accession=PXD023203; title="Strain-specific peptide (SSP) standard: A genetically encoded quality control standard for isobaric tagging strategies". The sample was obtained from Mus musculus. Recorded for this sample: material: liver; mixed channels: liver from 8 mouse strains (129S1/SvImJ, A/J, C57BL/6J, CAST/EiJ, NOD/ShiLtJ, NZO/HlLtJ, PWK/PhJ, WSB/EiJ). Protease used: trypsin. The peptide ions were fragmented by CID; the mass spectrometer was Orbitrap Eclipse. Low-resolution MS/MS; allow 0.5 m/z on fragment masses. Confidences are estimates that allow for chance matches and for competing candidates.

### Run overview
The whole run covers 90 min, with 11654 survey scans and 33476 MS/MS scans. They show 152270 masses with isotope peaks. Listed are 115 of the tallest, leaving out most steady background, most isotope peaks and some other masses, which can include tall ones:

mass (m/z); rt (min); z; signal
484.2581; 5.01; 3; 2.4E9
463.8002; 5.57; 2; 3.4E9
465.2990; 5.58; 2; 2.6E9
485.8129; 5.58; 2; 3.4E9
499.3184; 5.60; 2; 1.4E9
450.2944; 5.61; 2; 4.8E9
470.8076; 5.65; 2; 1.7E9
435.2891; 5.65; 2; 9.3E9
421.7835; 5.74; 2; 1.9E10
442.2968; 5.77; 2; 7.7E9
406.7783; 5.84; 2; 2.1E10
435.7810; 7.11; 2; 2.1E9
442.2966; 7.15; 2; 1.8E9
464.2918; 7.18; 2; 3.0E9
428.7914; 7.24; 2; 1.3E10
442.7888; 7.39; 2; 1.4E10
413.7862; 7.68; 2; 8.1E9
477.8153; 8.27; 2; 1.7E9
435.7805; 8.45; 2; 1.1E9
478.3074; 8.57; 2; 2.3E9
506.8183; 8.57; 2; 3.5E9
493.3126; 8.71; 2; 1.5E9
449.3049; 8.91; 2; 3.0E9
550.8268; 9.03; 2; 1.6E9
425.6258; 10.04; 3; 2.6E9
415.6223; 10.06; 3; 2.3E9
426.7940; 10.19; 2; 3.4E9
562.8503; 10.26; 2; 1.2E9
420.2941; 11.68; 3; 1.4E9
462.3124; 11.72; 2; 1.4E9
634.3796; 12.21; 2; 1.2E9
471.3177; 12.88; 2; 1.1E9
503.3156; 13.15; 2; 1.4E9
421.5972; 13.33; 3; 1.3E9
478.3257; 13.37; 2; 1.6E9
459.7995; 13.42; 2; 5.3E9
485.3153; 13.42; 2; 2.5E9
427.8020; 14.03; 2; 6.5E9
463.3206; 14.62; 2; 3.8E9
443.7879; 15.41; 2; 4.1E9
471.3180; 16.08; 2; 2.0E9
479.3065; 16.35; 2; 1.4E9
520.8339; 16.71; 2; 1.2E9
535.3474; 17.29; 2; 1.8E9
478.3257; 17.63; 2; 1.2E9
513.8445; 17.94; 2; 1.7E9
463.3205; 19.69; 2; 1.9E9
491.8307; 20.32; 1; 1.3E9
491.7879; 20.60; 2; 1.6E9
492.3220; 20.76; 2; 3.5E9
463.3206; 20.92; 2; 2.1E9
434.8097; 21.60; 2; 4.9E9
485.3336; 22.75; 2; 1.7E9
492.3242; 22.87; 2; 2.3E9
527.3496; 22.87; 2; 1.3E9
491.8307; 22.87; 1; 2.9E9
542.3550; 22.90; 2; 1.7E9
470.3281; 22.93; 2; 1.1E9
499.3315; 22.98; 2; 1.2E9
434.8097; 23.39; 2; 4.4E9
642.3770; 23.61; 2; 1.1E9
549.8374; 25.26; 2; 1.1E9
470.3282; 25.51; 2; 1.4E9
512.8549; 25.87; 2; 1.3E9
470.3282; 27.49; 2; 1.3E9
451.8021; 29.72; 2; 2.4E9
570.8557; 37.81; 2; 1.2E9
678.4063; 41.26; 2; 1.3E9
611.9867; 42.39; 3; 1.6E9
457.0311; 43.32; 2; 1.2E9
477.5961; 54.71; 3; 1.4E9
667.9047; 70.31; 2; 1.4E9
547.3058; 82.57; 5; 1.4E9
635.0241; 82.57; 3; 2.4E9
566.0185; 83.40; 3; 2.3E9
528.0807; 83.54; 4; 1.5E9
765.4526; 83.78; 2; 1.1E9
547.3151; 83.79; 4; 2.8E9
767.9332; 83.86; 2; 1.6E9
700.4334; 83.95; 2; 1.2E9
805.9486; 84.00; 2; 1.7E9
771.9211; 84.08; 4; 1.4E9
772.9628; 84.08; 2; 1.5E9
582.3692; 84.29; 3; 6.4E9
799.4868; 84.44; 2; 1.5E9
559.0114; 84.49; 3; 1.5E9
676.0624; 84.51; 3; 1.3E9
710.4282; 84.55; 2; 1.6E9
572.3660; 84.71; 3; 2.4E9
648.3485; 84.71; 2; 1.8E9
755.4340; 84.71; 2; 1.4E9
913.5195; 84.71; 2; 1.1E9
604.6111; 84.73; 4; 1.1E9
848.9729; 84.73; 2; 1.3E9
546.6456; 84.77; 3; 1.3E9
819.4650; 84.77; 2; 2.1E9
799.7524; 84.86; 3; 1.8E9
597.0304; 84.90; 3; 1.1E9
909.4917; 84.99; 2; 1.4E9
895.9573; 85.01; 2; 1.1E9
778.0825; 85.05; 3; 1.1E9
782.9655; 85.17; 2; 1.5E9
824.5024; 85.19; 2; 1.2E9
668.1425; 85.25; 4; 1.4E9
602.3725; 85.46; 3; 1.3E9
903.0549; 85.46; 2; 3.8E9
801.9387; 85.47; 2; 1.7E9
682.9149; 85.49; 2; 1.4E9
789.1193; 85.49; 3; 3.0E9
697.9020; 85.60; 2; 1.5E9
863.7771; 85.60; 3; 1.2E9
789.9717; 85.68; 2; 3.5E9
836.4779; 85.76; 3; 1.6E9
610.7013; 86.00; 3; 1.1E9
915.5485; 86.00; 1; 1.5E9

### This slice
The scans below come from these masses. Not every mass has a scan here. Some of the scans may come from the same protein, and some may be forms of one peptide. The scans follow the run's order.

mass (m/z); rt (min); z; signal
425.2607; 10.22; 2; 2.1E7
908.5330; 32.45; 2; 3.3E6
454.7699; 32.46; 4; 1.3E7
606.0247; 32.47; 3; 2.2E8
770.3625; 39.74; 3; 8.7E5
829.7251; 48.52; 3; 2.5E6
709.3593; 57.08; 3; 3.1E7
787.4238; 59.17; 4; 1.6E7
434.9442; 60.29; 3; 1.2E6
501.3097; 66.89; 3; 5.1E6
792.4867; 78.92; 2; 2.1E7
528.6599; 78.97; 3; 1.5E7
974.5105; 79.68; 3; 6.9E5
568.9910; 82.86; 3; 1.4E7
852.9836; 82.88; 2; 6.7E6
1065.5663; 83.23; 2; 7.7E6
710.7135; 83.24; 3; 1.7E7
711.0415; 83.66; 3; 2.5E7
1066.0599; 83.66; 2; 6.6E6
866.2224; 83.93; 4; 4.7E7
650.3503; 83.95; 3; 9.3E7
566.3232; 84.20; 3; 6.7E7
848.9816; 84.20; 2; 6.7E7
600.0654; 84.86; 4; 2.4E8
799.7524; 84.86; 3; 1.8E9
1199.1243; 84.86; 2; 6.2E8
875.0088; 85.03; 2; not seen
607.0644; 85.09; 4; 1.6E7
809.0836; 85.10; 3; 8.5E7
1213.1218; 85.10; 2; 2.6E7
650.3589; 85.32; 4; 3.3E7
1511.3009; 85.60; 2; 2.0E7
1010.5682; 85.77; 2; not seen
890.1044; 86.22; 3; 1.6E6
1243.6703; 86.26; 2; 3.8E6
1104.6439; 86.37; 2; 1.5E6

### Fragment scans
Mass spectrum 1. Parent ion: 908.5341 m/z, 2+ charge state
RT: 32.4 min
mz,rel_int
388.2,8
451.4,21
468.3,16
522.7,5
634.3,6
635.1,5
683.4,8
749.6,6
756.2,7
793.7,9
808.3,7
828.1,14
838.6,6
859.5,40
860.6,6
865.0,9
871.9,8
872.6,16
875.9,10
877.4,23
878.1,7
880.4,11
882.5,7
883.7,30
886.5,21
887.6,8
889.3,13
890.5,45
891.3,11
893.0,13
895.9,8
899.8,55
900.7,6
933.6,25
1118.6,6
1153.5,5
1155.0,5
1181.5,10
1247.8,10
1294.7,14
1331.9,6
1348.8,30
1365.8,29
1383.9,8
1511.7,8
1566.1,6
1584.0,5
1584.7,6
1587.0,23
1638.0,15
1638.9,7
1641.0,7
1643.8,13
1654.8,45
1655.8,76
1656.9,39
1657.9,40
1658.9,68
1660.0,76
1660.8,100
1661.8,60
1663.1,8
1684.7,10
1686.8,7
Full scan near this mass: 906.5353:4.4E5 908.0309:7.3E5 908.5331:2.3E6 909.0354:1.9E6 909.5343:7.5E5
Peak annotations:
* 899.8 = p-H2O^2
* 1348.8 = y10
* 883.7 = b5
* 1365.8 = b10
* 933.6 = y6
* 451.4 = y1
* 468.3 = b1
* 1294.7 = b9
* 1247.8 = y9
* 1181.5 = b8
* 683.4 = b10^2
* 1331.9 = y10-NH3
* 749.6 = y4
Sequence: [TMTpro]-YTGTRPSNLAK[TMTpro], 99%
Protein: UDP-glucuronosyltransferase 1A9 (Ugt1a9, Q62452) (or a close relative)

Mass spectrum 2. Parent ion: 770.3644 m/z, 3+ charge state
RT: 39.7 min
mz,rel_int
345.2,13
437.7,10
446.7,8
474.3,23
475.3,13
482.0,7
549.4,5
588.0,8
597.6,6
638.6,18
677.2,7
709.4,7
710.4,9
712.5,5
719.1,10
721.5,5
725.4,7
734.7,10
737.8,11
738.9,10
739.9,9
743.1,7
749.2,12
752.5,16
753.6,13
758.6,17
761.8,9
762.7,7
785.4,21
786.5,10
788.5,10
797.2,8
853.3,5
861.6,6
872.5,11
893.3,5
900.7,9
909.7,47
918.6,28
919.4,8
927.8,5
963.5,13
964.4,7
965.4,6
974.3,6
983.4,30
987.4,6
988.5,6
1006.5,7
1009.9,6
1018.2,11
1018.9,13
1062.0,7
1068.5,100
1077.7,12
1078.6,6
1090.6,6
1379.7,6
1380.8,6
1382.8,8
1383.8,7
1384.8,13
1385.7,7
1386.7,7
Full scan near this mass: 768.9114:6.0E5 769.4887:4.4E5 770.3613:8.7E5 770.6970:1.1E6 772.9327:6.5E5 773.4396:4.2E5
Peak annotations:
* 1068.5 = b18^2
* 909.7 = b15-H2O^2
* 983.4 = b16^2
* 918.6 = b15^2
* 474.3 = y4
* 785.4 = y7
* 963.5 = b7
* 345.2 = y3
* 1018.9 = b17^2
* 872.5 = y8
* 719.1 = b11^2
* 788.5 = y15^2
* 786.5 = y7 iso1
* 710.4 = b11-H2O^2
* 964.4 = b7 iso1
* 709.4 = y13^2
* 987.4 = y9
* 549.4 = b2
Sequence: [TMTpro]-DEQGSAADS[Formyl]EDSPTIEAVR, 40%
Protein: Delta-aminolevulinic acid dehydratase (Alad, P10518), if the peptide is right

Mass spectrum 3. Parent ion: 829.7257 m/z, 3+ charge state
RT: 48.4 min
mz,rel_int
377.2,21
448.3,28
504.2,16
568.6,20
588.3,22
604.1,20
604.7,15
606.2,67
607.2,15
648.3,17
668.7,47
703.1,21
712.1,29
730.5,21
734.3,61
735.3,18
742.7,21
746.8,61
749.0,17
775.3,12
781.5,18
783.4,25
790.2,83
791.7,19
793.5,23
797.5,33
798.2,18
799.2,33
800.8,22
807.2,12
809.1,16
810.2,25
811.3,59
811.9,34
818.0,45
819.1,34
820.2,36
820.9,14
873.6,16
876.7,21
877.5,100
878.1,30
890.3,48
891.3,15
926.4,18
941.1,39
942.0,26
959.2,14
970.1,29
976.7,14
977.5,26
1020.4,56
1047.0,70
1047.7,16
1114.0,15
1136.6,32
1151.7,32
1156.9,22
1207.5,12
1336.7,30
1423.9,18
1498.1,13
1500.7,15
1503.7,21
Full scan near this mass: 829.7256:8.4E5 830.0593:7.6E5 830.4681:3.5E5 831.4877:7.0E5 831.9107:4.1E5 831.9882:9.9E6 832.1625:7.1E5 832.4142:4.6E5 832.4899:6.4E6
Peak annotations:
* 877.5 = b13^2
* 1047.0 = b17-H2O^2
* 606.2 = y6
* 746.8 = b10-H2O^2
* 734.3 = y7
* 1020.4 = b16^2
* 890.3 = y9
* 799.2 = b11^2
* 1151.7 = y12
* 1136.6 = b6
* 1336.7 = b8
* 970.1 = b15^2
* 448.3 = y4
* 977.5 = y10
* 588.3 = y6-H2O
* 1156.9 = b19^2
* 730.5 = b3
* 377.2 = y3
* 735.3 = y7 iso1
* 607.2 = y6 iso1
* 891.3 = y9 iso1
* 1207.5 = b7
Sequence: [TMTpro]-YVYNYEAESSSGVQGTADSR, 99%
Protein: Apolipoprotein B-100 (Apob, E9Q414)

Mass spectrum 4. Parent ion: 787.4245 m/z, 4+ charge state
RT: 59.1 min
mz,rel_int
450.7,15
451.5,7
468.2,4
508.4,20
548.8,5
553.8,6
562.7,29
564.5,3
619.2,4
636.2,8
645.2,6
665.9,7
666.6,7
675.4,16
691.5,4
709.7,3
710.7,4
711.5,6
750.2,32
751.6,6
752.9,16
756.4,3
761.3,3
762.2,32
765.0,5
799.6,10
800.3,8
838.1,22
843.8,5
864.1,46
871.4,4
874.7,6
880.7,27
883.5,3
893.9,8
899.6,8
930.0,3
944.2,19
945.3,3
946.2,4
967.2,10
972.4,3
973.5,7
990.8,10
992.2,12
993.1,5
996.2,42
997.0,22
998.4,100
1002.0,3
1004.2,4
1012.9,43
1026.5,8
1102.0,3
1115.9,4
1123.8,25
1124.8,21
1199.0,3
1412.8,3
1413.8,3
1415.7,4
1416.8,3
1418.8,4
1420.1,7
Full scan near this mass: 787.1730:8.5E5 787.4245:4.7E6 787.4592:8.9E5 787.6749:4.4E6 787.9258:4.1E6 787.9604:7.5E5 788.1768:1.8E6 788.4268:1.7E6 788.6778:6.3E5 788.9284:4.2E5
Peak annotations:
* 864.1 = b9^2
* 1012.9 = b11^2
* 750.2 = y4 or b7^2
* 762.2 = b13^3
* 562.7 = y7^2
* 880.7 = b16^3 or y12-NH3^2
* 1123.8 = y7 or y16^2
* 838.1 = b15^3
* 508.4 = y2
* 944.2 = b10^2
* 675.4 = b11^3
* 450.7 = b2^2
* 799.6 = b8^2
* 636.2 = y3
* 1026.5 = y6
* 946.2 = y13^2
* 468.2 = b1
* 883.5 = b2-NH3
Sequence: [TMTpro]-YK[TMTpro]PVC[Carbamidomethyl]NQVEC[Carbamidomethyl]HPYLNQGK[TMTpro], 99%
Protein: Estradiol 17 beta-dehydrogenase 5 (Akr1c6, P70694)

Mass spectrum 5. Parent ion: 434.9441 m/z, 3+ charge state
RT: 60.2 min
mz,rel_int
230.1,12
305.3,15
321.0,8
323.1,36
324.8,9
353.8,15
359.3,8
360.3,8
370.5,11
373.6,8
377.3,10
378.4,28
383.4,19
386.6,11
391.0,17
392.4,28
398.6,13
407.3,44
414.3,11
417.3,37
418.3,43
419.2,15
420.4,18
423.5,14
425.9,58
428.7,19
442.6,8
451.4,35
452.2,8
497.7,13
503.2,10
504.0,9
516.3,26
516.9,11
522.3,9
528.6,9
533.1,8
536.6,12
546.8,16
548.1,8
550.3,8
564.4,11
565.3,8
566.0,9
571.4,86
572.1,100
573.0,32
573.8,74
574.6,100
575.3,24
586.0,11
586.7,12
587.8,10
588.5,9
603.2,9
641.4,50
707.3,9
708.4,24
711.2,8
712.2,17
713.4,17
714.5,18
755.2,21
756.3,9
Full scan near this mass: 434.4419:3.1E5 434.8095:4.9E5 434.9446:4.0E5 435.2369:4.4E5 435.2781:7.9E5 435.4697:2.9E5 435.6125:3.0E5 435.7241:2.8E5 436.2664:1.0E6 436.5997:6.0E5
Peak annotations: nothing assigned
Sequence: none found

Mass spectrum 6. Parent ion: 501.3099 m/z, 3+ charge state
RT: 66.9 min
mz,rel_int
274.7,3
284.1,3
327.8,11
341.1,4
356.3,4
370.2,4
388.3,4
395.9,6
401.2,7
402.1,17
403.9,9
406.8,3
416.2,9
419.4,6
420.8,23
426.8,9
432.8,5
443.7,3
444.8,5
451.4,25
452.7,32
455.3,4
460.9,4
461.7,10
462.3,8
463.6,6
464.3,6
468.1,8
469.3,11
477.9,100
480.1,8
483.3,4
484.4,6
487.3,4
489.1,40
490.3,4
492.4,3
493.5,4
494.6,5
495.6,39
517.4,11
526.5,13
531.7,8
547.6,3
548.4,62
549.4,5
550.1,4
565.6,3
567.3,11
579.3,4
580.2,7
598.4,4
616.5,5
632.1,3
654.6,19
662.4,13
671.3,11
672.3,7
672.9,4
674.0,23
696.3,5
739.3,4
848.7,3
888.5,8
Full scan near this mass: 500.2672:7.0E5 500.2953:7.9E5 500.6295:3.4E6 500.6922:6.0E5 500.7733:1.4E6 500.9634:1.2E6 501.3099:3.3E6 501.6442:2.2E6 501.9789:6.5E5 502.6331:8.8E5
Peak annotations:
* 477.9 = y5^2
* 548.4 = b2
* 495.6 = p-H2O^3
* 452.7 = b5^2
* 451.4 = y1
* 526.5 = b6^2
* 517.4 = b6-H2O^2
* 549.4 = b2 iso1
* 598.4 = y2
Sequence: [TMTpro]-RSRSLM[Oxidation]K[TMTpro], 90%
Protein: Kinesin-like protein KIF14 (Kif14, L0N7N1)

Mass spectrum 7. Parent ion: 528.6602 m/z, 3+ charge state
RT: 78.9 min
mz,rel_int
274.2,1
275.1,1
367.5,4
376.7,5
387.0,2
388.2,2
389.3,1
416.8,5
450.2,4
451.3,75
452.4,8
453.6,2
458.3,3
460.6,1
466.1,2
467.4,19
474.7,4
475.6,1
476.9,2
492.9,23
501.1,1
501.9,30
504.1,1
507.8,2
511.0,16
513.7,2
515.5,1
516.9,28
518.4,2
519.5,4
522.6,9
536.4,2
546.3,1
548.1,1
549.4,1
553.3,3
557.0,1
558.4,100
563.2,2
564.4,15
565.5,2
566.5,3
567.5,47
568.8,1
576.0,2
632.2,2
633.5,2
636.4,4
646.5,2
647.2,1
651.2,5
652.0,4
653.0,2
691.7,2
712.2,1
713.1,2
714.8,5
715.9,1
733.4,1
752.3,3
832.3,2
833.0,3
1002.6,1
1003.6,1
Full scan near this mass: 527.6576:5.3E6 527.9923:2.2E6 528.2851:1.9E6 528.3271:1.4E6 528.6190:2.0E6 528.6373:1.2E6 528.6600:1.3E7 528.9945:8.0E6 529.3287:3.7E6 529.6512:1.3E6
Peak annotations:
* 558.4 = b8-H2O^2
* 451.3 = y1
* 567.5 = b8^2
* 501.9 = b7-H2O^2
* 467.4 = b6^2
* 511.0 = b7^2
* 564.4 = y2
* 522.6 = p-H2O^3
* 452.4 = y1 iso1
* 376.7 = y4^2
* 416.8 = b5^2
* 474.7 = y6^2
* 636.4 = b3
* 458.3 = b6-H2O^2
* 565.5 = y2 iso1
Sequence: [TMTpro]-YPAPVTSLK[TMTpro], 99%
Protein: Dimethylglycine dehydrogenase, mitochondrial (Dmgdh, Q9DBT9)

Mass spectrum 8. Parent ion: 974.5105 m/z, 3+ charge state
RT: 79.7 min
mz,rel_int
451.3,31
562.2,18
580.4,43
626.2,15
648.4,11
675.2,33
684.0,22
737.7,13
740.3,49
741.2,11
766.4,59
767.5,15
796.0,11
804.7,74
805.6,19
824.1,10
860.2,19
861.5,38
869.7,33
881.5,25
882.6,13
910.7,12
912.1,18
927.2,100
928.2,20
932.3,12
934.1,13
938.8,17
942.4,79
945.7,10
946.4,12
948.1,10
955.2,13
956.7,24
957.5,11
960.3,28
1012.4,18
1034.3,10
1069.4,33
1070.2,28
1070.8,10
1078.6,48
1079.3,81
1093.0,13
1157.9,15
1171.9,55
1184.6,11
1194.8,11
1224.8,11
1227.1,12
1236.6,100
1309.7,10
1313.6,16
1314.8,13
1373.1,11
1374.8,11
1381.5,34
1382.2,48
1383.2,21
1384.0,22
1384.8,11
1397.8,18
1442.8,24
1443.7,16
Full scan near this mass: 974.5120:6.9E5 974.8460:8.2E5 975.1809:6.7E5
Peak annotations:
* 927.2 = b11^2
* 1236.6 = b16^2
* 766.4 = y3
* 1171.9 = b15^2
* 740.3 = b8^2
* 1078.6 = b14^2
* 580.4 = y2
* 869.7 = b10^2
* 1069.4 = y6
* 451.3 = y1
* 1070.2 = y6 iso1
* 881.5 = y4
* 1442.8 = y9
* 684.0 = b7^2
* 562.2 = y2-H2O or b4^2
* 1443.7 = y9 iso1
* 1313.6 = y8
* 767.5 = y3 iso1
* 882.6 = y4 iso1
* 1093.0 = y16^2
* 1314.8 = y8 iso1
* 1227.1 = b16-H2O^2
* 648.4 = b6^2 or y8-H2O^2
* 1184.6 = y7
* 796.0 = b9-H2O^2
* 1194.8 = b5
Sequence: [TMTpro]-K[TMTpro]QEEATALEEDSTDWEK[TMTpro], 99%
Protein: Synapse-associated protein 1 (Syap1, Q9D5V6)

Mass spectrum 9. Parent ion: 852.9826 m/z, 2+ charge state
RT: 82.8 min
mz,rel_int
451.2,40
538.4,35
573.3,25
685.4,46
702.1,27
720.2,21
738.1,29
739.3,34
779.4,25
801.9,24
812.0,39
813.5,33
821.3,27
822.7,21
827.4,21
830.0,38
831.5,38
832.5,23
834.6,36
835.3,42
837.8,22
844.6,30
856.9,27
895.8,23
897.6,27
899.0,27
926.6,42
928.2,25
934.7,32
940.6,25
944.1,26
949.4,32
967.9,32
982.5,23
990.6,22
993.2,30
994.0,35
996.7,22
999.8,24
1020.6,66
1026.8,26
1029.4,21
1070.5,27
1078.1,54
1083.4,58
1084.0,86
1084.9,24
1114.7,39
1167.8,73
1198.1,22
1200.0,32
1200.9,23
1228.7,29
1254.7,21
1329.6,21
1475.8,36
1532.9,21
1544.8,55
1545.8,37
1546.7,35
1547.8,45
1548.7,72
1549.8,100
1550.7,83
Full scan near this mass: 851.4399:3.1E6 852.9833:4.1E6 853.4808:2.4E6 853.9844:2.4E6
Peak annotations:
* 1167.8 = b9
* 1020.6 = b8
* 685.4 = y3
* 926.6 = y6
* 451.2 = y1
* 1114.7 = y8
* 538.4 = y2
* 949.4 = b7
* 1228.7 = y9
* 573.3 = b3-H2O
* 779.4 = b5
* 1254.7 = b10
* 1329.6 = y10
Sequence: [TMTpro]-ATNGMGLAFSK[TMTpro], 99%
Protein: Cytochrome P450 2C37 (Cyp2c37, P56654)

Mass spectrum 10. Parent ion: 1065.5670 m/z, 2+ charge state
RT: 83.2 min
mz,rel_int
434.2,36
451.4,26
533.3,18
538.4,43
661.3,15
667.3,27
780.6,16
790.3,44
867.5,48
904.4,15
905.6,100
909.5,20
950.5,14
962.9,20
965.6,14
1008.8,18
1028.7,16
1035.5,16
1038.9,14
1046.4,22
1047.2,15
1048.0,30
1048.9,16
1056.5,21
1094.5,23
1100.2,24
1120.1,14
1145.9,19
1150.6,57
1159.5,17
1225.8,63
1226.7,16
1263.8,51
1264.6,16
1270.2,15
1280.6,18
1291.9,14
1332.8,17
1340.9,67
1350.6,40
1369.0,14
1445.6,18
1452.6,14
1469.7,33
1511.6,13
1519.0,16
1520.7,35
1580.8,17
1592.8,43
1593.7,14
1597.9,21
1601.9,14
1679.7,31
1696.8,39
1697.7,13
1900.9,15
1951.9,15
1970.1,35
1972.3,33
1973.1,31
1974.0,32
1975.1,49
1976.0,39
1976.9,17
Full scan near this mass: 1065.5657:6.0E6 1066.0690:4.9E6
Peak annotations:
* 905.6 = b5
* 1340.9 = y9
* 1225.8 = y8
* 1150.6 = b7
* 1263.8 = b8
* 867.5 = y5
* 790.3 = b4
* 1592.8 = b11
* 538.4 = y2
* 1350.6 = b9
* 1696.8 = y12
* 434.2 = b1
* 1469.7 = y10
* 1679.7 = b12
* 667.3 = y3
* 451.4 = y1
* 1094.5 = y7
* 1056.5 = p-H2O^2
* 1597.9 = y11
* 1445.6 = b10-H2O
* 533.3 = b2
* 1580.8 = y11-NH3
* 1332.8 = b9-H2O
* 780.6 = y4
* 1264.6 = b8 iso1
* 1226.7 = y8 iso1
* 661.3 = b3
* 1593.7 = b11 iso1
* 1697.7 = y12 iso1
Sequence: [TMTpro]-EVQEDMNLSLESK[TMTpro], 99%
Protein: Cytochrome P450 7B1 (Cyp7b1, Q60991)

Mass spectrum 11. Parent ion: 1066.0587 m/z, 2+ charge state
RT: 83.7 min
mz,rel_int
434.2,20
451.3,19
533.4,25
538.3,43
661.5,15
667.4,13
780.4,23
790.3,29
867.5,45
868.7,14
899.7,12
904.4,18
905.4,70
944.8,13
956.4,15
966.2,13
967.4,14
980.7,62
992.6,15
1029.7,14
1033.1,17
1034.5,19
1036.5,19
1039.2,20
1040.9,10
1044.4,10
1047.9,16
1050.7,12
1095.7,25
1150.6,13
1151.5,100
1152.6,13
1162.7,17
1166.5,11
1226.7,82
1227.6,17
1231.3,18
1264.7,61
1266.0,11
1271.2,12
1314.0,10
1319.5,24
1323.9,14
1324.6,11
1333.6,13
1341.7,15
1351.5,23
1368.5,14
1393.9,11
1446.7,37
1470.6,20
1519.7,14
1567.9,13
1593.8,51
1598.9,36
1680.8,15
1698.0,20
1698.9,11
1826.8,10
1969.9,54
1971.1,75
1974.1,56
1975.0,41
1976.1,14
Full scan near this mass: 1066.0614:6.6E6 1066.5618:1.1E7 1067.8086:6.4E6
Relative to scan 10, this peptide measures about 0.98 Da heavier. Recurring here: scan 10's b3, b4, b5, y1, y2, y3, y4 and y5.
Peak annotations:
* 1151.5 = b7
* 1226.7 = y8
* 905.4 = b5
* 980.7 = y6
* 1264.7 = b8
* 1593.8 = b11
* 867.5 = y5
* 538.3 = y2
* 1446.7 = b10-H2O
* 1598.9 = y11
* 790.3 = b4
* 1095.7 = y7
* 533.4 = b2
* 1351.5 = b9
* 780.4 = y4
* 434.2 = b1
* 1698.0 = y12
* 1470.6 = y10
* 451.3 = y1
* 1036.5 = b6
* 1227.6 = y8 iso1
* 1341.7 = y9
* 1680.8 = b12
* 661.5 = b3
* 1152.6 = b7 iso1
* 1333.6 = b9-H2O
* 667.4 = y3
* 1698.9 = y12 iso1
* 1324.6 = y9-NH3
Sequence: [TMTpro]-EVQEDMN[Deamidated]LSLESK[TMTpro], 99%
Protein: Cytochrome P450 7B1 (Cyp7b1, Q60991)

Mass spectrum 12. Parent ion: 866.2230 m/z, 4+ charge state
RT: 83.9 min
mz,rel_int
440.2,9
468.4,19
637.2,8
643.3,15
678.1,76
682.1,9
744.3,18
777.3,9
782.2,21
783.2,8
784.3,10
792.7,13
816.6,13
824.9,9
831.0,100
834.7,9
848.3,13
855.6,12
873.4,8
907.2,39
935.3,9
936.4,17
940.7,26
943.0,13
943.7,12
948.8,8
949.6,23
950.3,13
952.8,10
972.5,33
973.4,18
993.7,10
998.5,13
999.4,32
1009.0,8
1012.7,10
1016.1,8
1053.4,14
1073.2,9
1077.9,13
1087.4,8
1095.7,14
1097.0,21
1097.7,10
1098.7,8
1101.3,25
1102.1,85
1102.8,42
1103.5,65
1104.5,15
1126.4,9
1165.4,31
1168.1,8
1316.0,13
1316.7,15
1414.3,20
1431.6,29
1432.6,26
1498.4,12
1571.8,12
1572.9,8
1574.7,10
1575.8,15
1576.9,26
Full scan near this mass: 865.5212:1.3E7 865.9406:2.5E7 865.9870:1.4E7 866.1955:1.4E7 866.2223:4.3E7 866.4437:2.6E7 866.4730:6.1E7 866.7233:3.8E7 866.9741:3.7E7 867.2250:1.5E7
Peak annotations:
* 831.0 = b17^3
* 678.1 = b13^3
* 907.2 = b19^3
* 972.5 = y9
* 1165.4 = y18^2
* 1431.6 = y13
* 1432.6 = y13 iso1
* 940.7 = b20^3 or y17-NH3^2
* 468.4 = b1
* 973.4 = y9 iso1
* 744.3 = y7
* 643.3 = y6
* 792.7 = b16^3
* 943.0 = y23^3
* 1316.0 = y21^2
* 777.3 = y18^3
* 440.2 = a1
* 873.4 = y8
* 1087.4 = y10
* 637.2 = y11^2
* 1016.1 = b13^2
* 948.8 = y17^2
Sequence: [TMTpro]-YPAPVTSLK[TMTpro]PRPDGTWDVETPQGSVR, 99%
Protein: Dimethylglycine dehydrogenase, mitochondrial (Dmgdh, Q9DBT9)

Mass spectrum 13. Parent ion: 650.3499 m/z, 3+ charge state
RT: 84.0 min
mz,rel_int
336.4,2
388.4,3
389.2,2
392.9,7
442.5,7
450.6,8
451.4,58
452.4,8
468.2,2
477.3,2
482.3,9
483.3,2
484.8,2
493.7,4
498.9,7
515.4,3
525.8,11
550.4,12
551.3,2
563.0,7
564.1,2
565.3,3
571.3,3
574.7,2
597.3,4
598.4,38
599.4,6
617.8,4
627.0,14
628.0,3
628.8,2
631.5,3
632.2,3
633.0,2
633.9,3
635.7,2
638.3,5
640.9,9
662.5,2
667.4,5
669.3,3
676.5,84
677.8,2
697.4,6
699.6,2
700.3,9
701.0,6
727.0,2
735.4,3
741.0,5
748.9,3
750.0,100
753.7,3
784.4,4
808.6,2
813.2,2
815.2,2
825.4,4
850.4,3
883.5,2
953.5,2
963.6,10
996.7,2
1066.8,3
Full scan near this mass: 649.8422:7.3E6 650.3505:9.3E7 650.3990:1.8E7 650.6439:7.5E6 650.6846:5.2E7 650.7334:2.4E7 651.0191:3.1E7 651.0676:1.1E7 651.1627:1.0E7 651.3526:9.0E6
Peak annotations:
* 750.0 = b11^2
* 676.5 = b10^2
* 451.4 = y1
* 598.4 = y2
* 550.4 = y7^2
* 525.8 = b7^2
* 963.6 = b6
* 482.3 = b6^2
* 640.9 = b9^2
* 452.4 = y1 iso1
* 599.4 = y2 iso1
* 784.4 = y4
* 669.3 = y3
* 850.4 = b5
* 735.4 = b4
Sequence: [TMTpro]-LTSEDLSDDAFK[TMTpro], 99%
Protein: Dimethylglycine dehydrogenase, mitochondrial (Dmgdh, Q9DBT9)

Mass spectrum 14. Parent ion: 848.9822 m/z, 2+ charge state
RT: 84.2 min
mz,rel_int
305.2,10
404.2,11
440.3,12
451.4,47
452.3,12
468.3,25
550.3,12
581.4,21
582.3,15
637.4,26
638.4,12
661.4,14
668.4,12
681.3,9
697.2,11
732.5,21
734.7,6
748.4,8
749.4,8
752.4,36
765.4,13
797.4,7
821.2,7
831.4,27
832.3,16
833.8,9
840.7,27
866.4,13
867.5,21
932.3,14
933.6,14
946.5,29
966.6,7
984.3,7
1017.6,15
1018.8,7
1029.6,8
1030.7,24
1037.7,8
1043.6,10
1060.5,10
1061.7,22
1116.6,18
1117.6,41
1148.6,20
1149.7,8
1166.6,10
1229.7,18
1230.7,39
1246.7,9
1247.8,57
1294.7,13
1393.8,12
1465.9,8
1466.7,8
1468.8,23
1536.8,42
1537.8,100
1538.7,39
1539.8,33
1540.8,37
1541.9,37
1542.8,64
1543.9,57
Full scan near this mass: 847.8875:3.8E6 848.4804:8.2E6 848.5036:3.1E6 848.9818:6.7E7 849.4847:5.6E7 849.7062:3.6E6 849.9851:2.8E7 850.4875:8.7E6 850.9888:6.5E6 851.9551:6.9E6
Peak annotations:
* 451.4 = y1
* 831.4 = b4
* 637.4 = y2
* 468.3 = b1
* 581.4 = b2
* 1229.7 = y7
* 1116.6 = y6
* 832.3 = b4 iso1
* 765.4 = y3
* 452.3 = y1 iso1
* 440.3 = a1
* 668.4 = b3
* 638.4 = y2 iso1
* 1043.6 = b6-NH3
* 1060.5 = b6
* 1246.7 = b7
* 748.4 = y3-NH3
* 1029.6 = y5
Sequence: [TMTpro]-YLSYTQWK[TMTpro], 99%
Protein: UDP-glucuronosyltransferase 1A9 (Ugt1a9, Q62452)

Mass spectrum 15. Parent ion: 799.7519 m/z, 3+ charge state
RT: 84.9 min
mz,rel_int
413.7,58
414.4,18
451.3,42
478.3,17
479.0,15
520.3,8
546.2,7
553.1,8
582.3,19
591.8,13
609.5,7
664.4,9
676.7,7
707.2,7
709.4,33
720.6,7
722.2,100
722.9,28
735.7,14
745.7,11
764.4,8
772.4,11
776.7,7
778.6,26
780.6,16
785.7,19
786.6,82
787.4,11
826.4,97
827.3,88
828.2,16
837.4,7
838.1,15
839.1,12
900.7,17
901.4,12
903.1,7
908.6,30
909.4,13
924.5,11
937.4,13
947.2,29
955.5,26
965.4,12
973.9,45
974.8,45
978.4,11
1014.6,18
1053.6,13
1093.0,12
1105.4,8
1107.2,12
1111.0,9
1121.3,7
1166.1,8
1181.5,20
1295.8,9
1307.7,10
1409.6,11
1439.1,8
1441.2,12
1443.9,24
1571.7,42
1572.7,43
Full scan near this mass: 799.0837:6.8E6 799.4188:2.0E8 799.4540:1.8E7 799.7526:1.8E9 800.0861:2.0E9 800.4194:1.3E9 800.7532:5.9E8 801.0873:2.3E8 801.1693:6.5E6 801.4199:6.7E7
Peak annotations:
* 722.2 = b9^2
* 826.4 = y4
* 786.6 = b10^2
* 413.7 = y4^2
* 973.9 = b13^2
* 1572.7 = b10 iso1
* 451.3 = y1
* 1571.7 = b10
* 709.4 = b3
* 908.6 = b12^2
* 955.5 = y5
* 1181.5 = b7
* 582.3 = y2
* 478.3 = y5^2
* 780.6 = y10^2
* 937.4 = y5-H2O
* 591.8 = b7^2
* 901.4 = y12^2
* 924.5 = b5
* 664.4 = y8-H2O^2
* 837.4 = b4
Sequence: [TMTpro]-YQLQSQENFEPFMK[TMTpro], 99%
Protein: Fatty acid-binding protein, liver (Fabp1, P12710)

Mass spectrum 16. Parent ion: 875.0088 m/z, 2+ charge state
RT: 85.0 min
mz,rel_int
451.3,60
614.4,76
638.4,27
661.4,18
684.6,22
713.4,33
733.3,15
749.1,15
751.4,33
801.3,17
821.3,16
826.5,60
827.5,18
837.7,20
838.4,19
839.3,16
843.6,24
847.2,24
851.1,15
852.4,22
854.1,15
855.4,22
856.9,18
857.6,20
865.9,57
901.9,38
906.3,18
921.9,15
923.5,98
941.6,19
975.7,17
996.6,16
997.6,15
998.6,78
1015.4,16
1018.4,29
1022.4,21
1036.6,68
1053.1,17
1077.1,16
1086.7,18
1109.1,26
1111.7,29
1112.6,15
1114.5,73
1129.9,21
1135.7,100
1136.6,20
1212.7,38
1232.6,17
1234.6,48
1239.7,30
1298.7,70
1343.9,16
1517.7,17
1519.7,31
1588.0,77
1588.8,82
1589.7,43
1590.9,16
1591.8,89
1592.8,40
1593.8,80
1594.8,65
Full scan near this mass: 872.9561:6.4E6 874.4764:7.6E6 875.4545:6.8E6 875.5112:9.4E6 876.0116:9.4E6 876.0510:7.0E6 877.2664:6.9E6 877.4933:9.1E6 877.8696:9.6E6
Peak annotations:
* 1135.7 = b8
* 923.5 = b6
* 998.6 = y6
* 614.4 = y2
* 1298.7 = b9
* 1036.6 = b7
* 826.5 = y4
* 451.3 = y1
* 865.9 = p-H2O^2
* 1212.7 = y8
* 713.4 = y3
* 751.4 = b4
* 1111.7 = y7
* 638.4 = b3
* 1136.6 = b8 iso1
* 941.6 = y5
* 827.5 = y4 iso1
* 1112.6 = y7 iso1
Sequence: [TMTpro]-TMTLGDIVYK[TMTpro], 99%
Protein: Fatty acid-binding protein, liver (Fabp1, P12710)

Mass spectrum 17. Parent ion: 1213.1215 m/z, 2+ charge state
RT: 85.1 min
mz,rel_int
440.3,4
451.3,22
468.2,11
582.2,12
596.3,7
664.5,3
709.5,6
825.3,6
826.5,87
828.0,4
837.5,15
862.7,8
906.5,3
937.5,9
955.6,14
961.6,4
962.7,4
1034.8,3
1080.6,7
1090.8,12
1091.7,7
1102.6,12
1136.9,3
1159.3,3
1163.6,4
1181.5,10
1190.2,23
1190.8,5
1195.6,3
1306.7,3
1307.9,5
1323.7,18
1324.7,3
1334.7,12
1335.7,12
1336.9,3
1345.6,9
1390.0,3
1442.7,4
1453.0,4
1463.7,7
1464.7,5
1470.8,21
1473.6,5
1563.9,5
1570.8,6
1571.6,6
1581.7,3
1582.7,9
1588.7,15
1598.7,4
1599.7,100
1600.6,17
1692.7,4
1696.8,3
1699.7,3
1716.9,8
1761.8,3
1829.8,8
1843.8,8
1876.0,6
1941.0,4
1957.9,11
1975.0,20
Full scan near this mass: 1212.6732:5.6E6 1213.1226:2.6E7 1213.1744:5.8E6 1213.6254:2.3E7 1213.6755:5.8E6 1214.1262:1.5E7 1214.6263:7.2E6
Compared with scan 15, the neutral mass is about 27.99 Da heavier. Recurring here: scan 15's b3, b4, y1, y2, y4 and y5. Shifted by that mass: that scan's b10 to 1599.7.
Peak annotations:
* 1599.7 = b10
* 826.5 = y4
* 451.3 = y1
* 1470.8 = b9
* 1975.0 = b13
* 1323.7 = b8
* 1600.6 = b10 iso1
* 1588.7 = y10
* 837.5 = b4
* 955.6 = y5
* 1102.6 = y6
* 582.2 = y2
* 468.2 = b1
* 1957.9 = y13 or b13-NH3
* 1181.5 = a7
* 937.5 = y5-H2O
* 1582.7 = b10-NH3
* 1345.6 = y8
* 1829.8 = y12
* 1716.9 = y11
* 1843.8 = b12
* 596.3 = b2
* 1080.6 = b6
* 1570.8 = y10-H2O
* 709.5 = b3
* 1473.6 = y9
* 440.3 = a1
* 1442.7 = a9
* 1941.0 = y13-NH3
* 1699.7 = y11-NH3
* 906.5 = y12-H2O^2
* 1581.7 = b10-H2O
* 1306.7 = b8-NH3
* 1324.7 = b8 iso1
* 1696.8 = b11
Sequence: [TMTpro]-YQLQS[Formyl]QENFEPFMK[TMTpro], 85%
Protein: Fatty acid-binding protein, liver (Fabp1, P12710)

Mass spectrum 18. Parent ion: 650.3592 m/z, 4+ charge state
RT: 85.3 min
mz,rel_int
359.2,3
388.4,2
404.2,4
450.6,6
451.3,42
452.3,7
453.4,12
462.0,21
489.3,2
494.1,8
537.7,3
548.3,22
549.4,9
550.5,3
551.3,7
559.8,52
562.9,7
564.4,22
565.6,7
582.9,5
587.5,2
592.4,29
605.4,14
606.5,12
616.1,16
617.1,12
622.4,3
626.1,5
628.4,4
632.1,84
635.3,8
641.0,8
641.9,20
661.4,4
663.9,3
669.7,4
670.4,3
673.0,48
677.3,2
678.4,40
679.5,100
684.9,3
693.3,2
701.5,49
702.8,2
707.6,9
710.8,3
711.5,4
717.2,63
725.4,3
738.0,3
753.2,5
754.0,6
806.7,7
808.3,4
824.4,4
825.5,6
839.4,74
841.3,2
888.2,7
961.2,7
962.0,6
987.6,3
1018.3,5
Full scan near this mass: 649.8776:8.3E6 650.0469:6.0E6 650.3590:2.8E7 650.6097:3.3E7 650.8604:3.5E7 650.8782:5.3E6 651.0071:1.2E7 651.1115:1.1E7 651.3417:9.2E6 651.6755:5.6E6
Peak annotations:
* 839.4 = b12^2
* 559.8 = b12^3
* 451.3 = y1
* 678.4 = y3
* 592.4 = y12^3 or b13^3
* 564.4 = y2
* 462.0 = y5^2
* 616.1 = y8^2
* 452.3 = y1 iso1
* 825.5 = y4
* 404.2 = b1
* 628.4 = b8^2
* 824.4 = b5
* 684.9 = b9^2
* 738.0 = y10^2
* 725.4 = b4
* 987.6 = b6
Sequence: [TMTpro]-VYGTVYHMIHGNPFNLK[TMTpro], 99%
Protein: Glycine N-acyltransferase (Glyat, Q91XE0)

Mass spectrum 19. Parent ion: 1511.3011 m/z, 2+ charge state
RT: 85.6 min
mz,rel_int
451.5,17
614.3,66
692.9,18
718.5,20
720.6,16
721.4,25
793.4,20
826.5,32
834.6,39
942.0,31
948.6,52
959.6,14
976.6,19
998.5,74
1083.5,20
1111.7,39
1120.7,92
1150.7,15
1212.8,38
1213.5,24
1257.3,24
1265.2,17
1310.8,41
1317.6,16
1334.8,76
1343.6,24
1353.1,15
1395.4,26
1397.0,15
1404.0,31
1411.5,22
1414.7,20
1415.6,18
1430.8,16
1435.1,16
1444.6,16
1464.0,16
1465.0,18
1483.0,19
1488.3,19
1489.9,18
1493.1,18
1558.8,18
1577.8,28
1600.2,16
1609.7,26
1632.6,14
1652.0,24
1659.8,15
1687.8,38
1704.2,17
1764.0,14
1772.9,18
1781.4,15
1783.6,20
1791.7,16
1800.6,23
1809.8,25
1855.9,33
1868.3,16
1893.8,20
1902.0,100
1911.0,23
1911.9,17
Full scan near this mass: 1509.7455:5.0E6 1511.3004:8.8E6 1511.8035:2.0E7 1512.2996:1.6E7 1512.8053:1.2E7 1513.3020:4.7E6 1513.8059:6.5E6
Compared with scan 16, this peptide measures about 1272.58 Da heavier. The peaks in common include scan 16's y1, y2, y4, y6, y7 and y8. Shifted by that mass: scan 16's b3 to 1911.0 (b15 here).
Peak annotations:
* 1902.0 = y14
* 1120.7 = b8
* 1334.8 = b10
* 998.5 = y6
* 614.3 = y2
* 948.6 = b6
* 1111.7 = y7
* 834.6 = b5
* 1687.8 = y12
* 1212.8 = y8
* 826.5 = y4
* 1577.8 = b12
* 721.4 = b4
* 1809.8 = b14
* 1343.6 = y9
* 1911.0 = b15
* 1893.8 = b15-NH3
* 1558.8 = y11
* 1911.9 = b15 iso1
* 451.5 = y1
* 1464.0 = b11
* 1444.6 = y10
* 1317.6 = b10-NH3
Sequence: [TMTpro]-SVTELNGDTIT[Formyl]NTMTLGDIVYK[TMTpro], 75% or [TMTpro]-SVTELNGDT[Formyl]ITNTMTLGDIVYK[TMTpro], 10%
Protein: Fatty acid-binding protein, liver (Fabp1, P12710)

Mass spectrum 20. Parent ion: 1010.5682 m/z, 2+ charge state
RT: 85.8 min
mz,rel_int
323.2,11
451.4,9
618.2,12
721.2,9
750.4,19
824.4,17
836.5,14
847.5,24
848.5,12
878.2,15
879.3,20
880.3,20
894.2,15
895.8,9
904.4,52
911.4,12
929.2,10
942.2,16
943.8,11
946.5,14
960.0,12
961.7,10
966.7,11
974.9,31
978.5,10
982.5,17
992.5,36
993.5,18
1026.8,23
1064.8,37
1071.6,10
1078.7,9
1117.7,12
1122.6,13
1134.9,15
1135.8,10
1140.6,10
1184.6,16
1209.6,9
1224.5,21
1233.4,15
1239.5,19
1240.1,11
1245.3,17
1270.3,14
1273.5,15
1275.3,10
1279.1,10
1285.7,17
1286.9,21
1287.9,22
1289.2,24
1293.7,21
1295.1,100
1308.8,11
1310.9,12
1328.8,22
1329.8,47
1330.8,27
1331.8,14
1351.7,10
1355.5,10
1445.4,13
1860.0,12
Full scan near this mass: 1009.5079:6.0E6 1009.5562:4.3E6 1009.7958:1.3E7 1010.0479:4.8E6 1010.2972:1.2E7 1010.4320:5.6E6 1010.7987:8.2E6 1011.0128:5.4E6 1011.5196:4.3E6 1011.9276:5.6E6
Peak annotations:
* 1287.9 = b9 or y12
Sequence: [TMTpro]-EARASLQNLLSASQAR via the M+1 peak, 55% or [TMTpro]-AVFVDLEPTVIDEIR, 5%
Protein: Fumarylacetoacetase (Fah, P35505), if the peptide is right

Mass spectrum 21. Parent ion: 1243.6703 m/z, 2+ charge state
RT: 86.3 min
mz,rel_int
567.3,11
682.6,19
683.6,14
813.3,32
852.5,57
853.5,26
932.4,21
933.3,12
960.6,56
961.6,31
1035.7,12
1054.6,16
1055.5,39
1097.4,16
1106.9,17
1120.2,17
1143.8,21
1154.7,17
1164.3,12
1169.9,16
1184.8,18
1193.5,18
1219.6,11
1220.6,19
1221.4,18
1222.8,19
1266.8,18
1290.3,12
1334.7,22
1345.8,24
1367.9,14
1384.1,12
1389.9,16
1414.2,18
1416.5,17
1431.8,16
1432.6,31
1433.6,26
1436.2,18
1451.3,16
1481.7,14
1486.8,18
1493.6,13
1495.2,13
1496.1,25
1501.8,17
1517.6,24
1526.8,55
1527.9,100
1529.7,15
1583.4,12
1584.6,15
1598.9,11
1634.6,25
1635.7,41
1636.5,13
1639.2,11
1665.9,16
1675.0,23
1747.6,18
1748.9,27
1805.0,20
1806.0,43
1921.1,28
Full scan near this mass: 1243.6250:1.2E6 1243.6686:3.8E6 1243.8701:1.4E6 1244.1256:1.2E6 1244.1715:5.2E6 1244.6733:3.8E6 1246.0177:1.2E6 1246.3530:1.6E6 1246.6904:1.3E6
Peak annotations:
* 852.5 = y7
* 960.6 = b5 or y16^2
* 1526.8 = y13
* 813.3 = b4
* 1432.6 = b9
* 1433.6 = b9 iso1
* 853.5 = y7 iso1
* 1634.6 = b11
* 932.4 = a5
* 1805.0 = y15
* 1220.6 = b7
* 1266.8 = y11
* 1747.6 = b12
* 1221.4 = b7 iso1
* 1501.8 = b10-H2O
* 1054.6 = y9
* 567.3 = b2
Sequence: [TMTpro]-FDDMFPYLVSDIPIQLLR, 90%
Protein: Cytochrome P450 7B1 (Cyp7b1, Q60991)

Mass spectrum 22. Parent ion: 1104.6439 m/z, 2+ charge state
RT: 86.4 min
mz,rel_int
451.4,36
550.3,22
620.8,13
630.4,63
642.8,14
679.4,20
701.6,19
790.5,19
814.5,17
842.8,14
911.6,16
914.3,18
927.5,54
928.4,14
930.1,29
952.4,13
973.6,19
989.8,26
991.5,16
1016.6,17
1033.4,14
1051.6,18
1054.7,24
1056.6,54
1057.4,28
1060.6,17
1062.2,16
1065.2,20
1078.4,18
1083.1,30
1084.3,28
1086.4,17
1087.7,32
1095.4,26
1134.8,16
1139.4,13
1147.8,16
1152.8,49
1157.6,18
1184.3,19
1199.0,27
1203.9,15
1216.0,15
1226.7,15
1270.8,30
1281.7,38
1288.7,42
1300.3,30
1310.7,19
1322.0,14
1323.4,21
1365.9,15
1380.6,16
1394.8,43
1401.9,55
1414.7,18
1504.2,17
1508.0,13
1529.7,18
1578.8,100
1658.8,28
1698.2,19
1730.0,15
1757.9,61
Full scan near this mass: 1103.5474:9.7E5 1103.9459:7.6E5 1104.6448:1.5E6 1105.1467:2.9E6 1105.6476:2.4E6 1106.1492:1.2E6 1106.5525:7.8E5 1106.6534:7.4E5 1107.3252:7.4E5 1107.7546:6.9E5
Peak annotations:
* 1578.8 = y11
* 630.4 = b3
* 1757.9 = b13
* 1401.9 = b10
* 1056.6 = b7
* 927.5 = b6
* 1152.8 = y7
* 1394.8 = y9
* 1288.7 = b9
* 1281.7 = y8
* 451.4 = y1
* 1658.8 = b12
* 1057.4 = b7 iso1
* 550.3 = y2
* 679.4 = y3
* 1529.7 = b11
* 1157.6 = b8
* 1051.6 = y6
* 814.5 = b5
* 1730.0 = a13
* 928.4 = b6 iso1
* 1508.0 = y10
Sequence: [TMTpro]-PLDALLETMIQEVK[TMTpro], 99%
Protein: Cytochrome P450 7B1 (Cyp7b1, Q60991)

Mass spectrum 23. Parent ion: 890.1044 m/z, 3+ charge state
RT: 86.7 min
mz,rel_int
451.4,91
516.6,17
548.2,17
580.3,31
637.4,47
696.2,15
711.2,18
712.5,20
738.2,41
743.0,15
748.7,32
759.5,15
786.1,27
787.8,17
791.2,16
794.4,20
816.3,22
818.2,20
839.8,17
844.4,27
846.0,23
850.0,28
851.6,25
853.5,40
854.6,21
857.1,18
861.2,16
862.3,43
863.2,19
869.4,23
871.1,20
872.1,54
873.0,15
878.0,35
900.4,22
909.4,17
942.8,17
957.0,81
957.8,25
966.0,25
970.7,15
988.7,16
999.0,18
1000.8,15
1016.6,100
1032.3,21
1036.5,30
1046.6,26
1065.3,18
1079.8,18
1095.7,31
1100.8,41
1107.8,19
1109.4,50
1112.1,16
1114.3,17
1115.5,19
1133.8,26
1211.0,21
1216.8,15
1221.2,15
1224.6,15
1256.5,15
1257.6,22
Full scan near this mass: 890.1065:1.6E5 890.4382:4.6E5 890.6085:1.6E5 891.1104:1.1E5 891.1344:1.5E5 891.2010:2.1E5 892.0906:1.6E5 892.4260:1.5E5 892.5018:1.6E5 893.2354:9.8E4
Peak annotations:
* 1016.6 = b15^2
* 451.4 = y1
* 957.0 = b14-H2O^2
* 1109.4 = b17^2
* 637.4 = y3
* 738.2 = y4
* 1100.8 = b17-H2O^2
* 580.3 = y2
* 1095.7 = b7
* 850.0 = b12^2
* 966.0 = b14^2
* 869.4 = y5
* 900.4 = b13^2
* 909.4 = b5
* 548.2 = b2
* 787.8 = y11^2
* 1224.6 = b8
Sequence: [TMTpro]-NEFTLGEECELETMTGEK[TMTpro], 99%
Protein: Fatty acid-binding protein, liver (Fabp1, P12710)

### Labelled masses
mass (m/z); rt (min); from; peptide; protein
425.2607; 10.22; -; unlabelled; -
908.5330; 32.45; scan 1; [TMTpro]-YTGTRPSNLAK[TMTpro]; Ugt1a9 (or a close relative)
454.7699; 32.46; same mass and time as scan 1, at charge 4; [TMTpro]-YTGTRPSNLAK[TMTpro]; Ugt1a9 (or a close relative)
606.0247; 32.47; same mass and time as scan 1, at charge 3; [TMTpro]-YTGTRPSNLAK[TMTpro]; Ugt1a9 (or a close relative)
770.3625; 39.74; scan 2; [TMTpro]-DEQGSAADS[Formyl]EDSPTIEAVR (only a guess); Alad, if the peptide is right
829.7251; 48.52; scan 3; [TMTpro]-YVYNYEAESSSGVQGTADSR; Apob
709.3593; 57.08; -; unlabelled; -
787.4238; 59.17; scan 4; [TMTpro]-YK[TMTpro]PVC[Carbamidomethyl]NQVEC[Carbamidomethyl]HPYLNQGK[TMTpro]; Akr1c6
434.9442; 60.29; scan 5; unlabelled; -
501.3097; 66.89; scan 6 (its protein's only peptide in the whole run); [TMTpro]-RSRSLM[Oxidation]K[TMTpro]; Kif14 (rests on one peptide)
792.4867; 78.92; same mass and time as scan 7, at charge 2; [TMTpro]-YPAPVTSLK[TMTpro]; Dmgdh
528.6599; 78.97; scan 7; [TMTpro]-YPAPVTSLK[TMTpro]; Dmgdh
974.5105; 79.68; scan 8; [TMTpro]-K[TMTpro]QEEATALEEDSTDWEK[TMTpro]; Syap1
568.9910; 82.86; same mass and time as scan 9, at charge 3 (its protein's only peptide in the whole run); [TMTpro]-ATNGMGLAFSK[TMTpro]; Cyp2c37 (rests on one peptide)
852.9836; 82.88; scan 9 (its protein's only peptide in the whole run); [TMTpro]-ATNGMGLAFSK[TMTpro]; Cyp2c37 (rests on one peptide)
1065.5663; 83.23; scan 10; [TMTpro]-EVQEDMNLSLESK[TMTpro]; Cyp7b1
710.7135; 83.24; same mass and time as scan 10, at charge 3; [TMTpro]-EVQEDMNLSLESK[TMTpro]; Cyp7b1
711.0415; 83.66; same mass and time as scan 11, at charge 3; [TMTpro]-EVQEDMN[Deamidated]LSLESK[TMTpro]; Cyp7b1
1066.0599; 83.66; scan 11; [TMTpro]-EVQEDMN[Deamidated]LSLESK[TMTpro]; Cyp7b1
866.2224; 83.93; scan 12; [TMTpro]-YPAPVTSLK[TMTpro]PRPDGTWDVETPQGSVR; Dmgdh
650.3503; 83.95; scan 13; [TMTpro]-LTSEDLSDDAFK[TMTpro]; Dmgdh
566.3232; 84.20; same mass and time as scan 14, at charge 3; [TMTpro]-YLSYTQWK[TMTpro]; Ugt1a9
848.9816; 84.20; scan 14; [TMTpro]-YLSYTQWK[TMTpro]; Ugt1a9
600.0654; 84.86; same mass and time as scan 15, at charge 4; [TMTpro]-YQLQSQENFEPFMK[TMTpro]; Fabp1
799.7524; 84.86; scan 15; [TMTpro]-YQLQSQENFEPFMK[TMTpro]; Fabp1
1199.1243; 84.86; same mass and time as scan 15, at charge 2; [TMTpro]-YQLQSQENFEPFMK[TMTpro]; Fabp1
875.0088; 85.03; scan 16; [TMTpro]-TMTLGDIVYK[TMTpro]; Fabp1
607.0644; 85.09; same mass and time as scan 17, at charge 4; [TMTpro]-YQLQS[Formyl]QENFEPFMK[TMTpro]; Fabp1
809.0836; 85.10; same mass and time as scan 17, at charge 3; [TMTpro]-YQLQS[Formyl]QENFEPFMK[TMTpro]; Fabp1
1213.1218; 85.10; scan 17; [TMTpro]-YQLQS[Formyl]QENFEPFMK[TMTpro]; Fabp1
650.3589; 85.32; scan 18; [TMTpro]-VYGTVYHMIHGNPFNLK[TMTpro]; Glyat
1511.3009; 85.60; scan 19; [TMTpro]-SVTELNGDTIT[Formyl]NTMTLGDIVYK[TMTpro] (site uncertain); Fabp1
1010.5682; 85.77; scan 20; [TMTpro]-EARASLQNLLSASQAR via the M+1 peak (uncertain); Fah, if the peptide is right
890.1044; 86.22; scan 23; [TMTpro]-NEFTLGEECELETMTGEK[TMTpro]; Fabp1
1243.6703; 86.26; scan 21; [TMTpro]-FDDMFPYLVSDIPIQLLR; Cyp7b1
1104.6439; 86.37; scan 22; [TMTpro]-PLDALLETMIQEVK[TMTpro]; Cyp7b1

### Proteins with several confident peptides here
- Scans 1 and 14: 2 peptides of UDP-glucuronosyltransferase 1A9 (Ugt1a9, Q62452). These scans cover residues 90-97 and 332-342 of its 528 residues. 1 of the peptides could also come from a close relative.
- Scans 7, 12 and 13: 3 peptides of Dimethylglycine dehydrogenase, mitochondrial (Dmgdh, Q9DBT9). These scans cover residues 208-233 and 637-648 of its 869 residues.
- Scans 10, 11, 21 and 22: 3 peptides of Cytochrome P450 7B1 (Cyp7b1, Q60991). These scans cover residues 147-160, 217-234 and 369-381 of its 507 residues.
- Scans 15, 16, 17, 19 and 23: 4 peptides of Fatty acid-binding protein, liver (Fabp1, P12710). These scans cover residues 7-20, 61-78 and 100-121 of its 127 residues.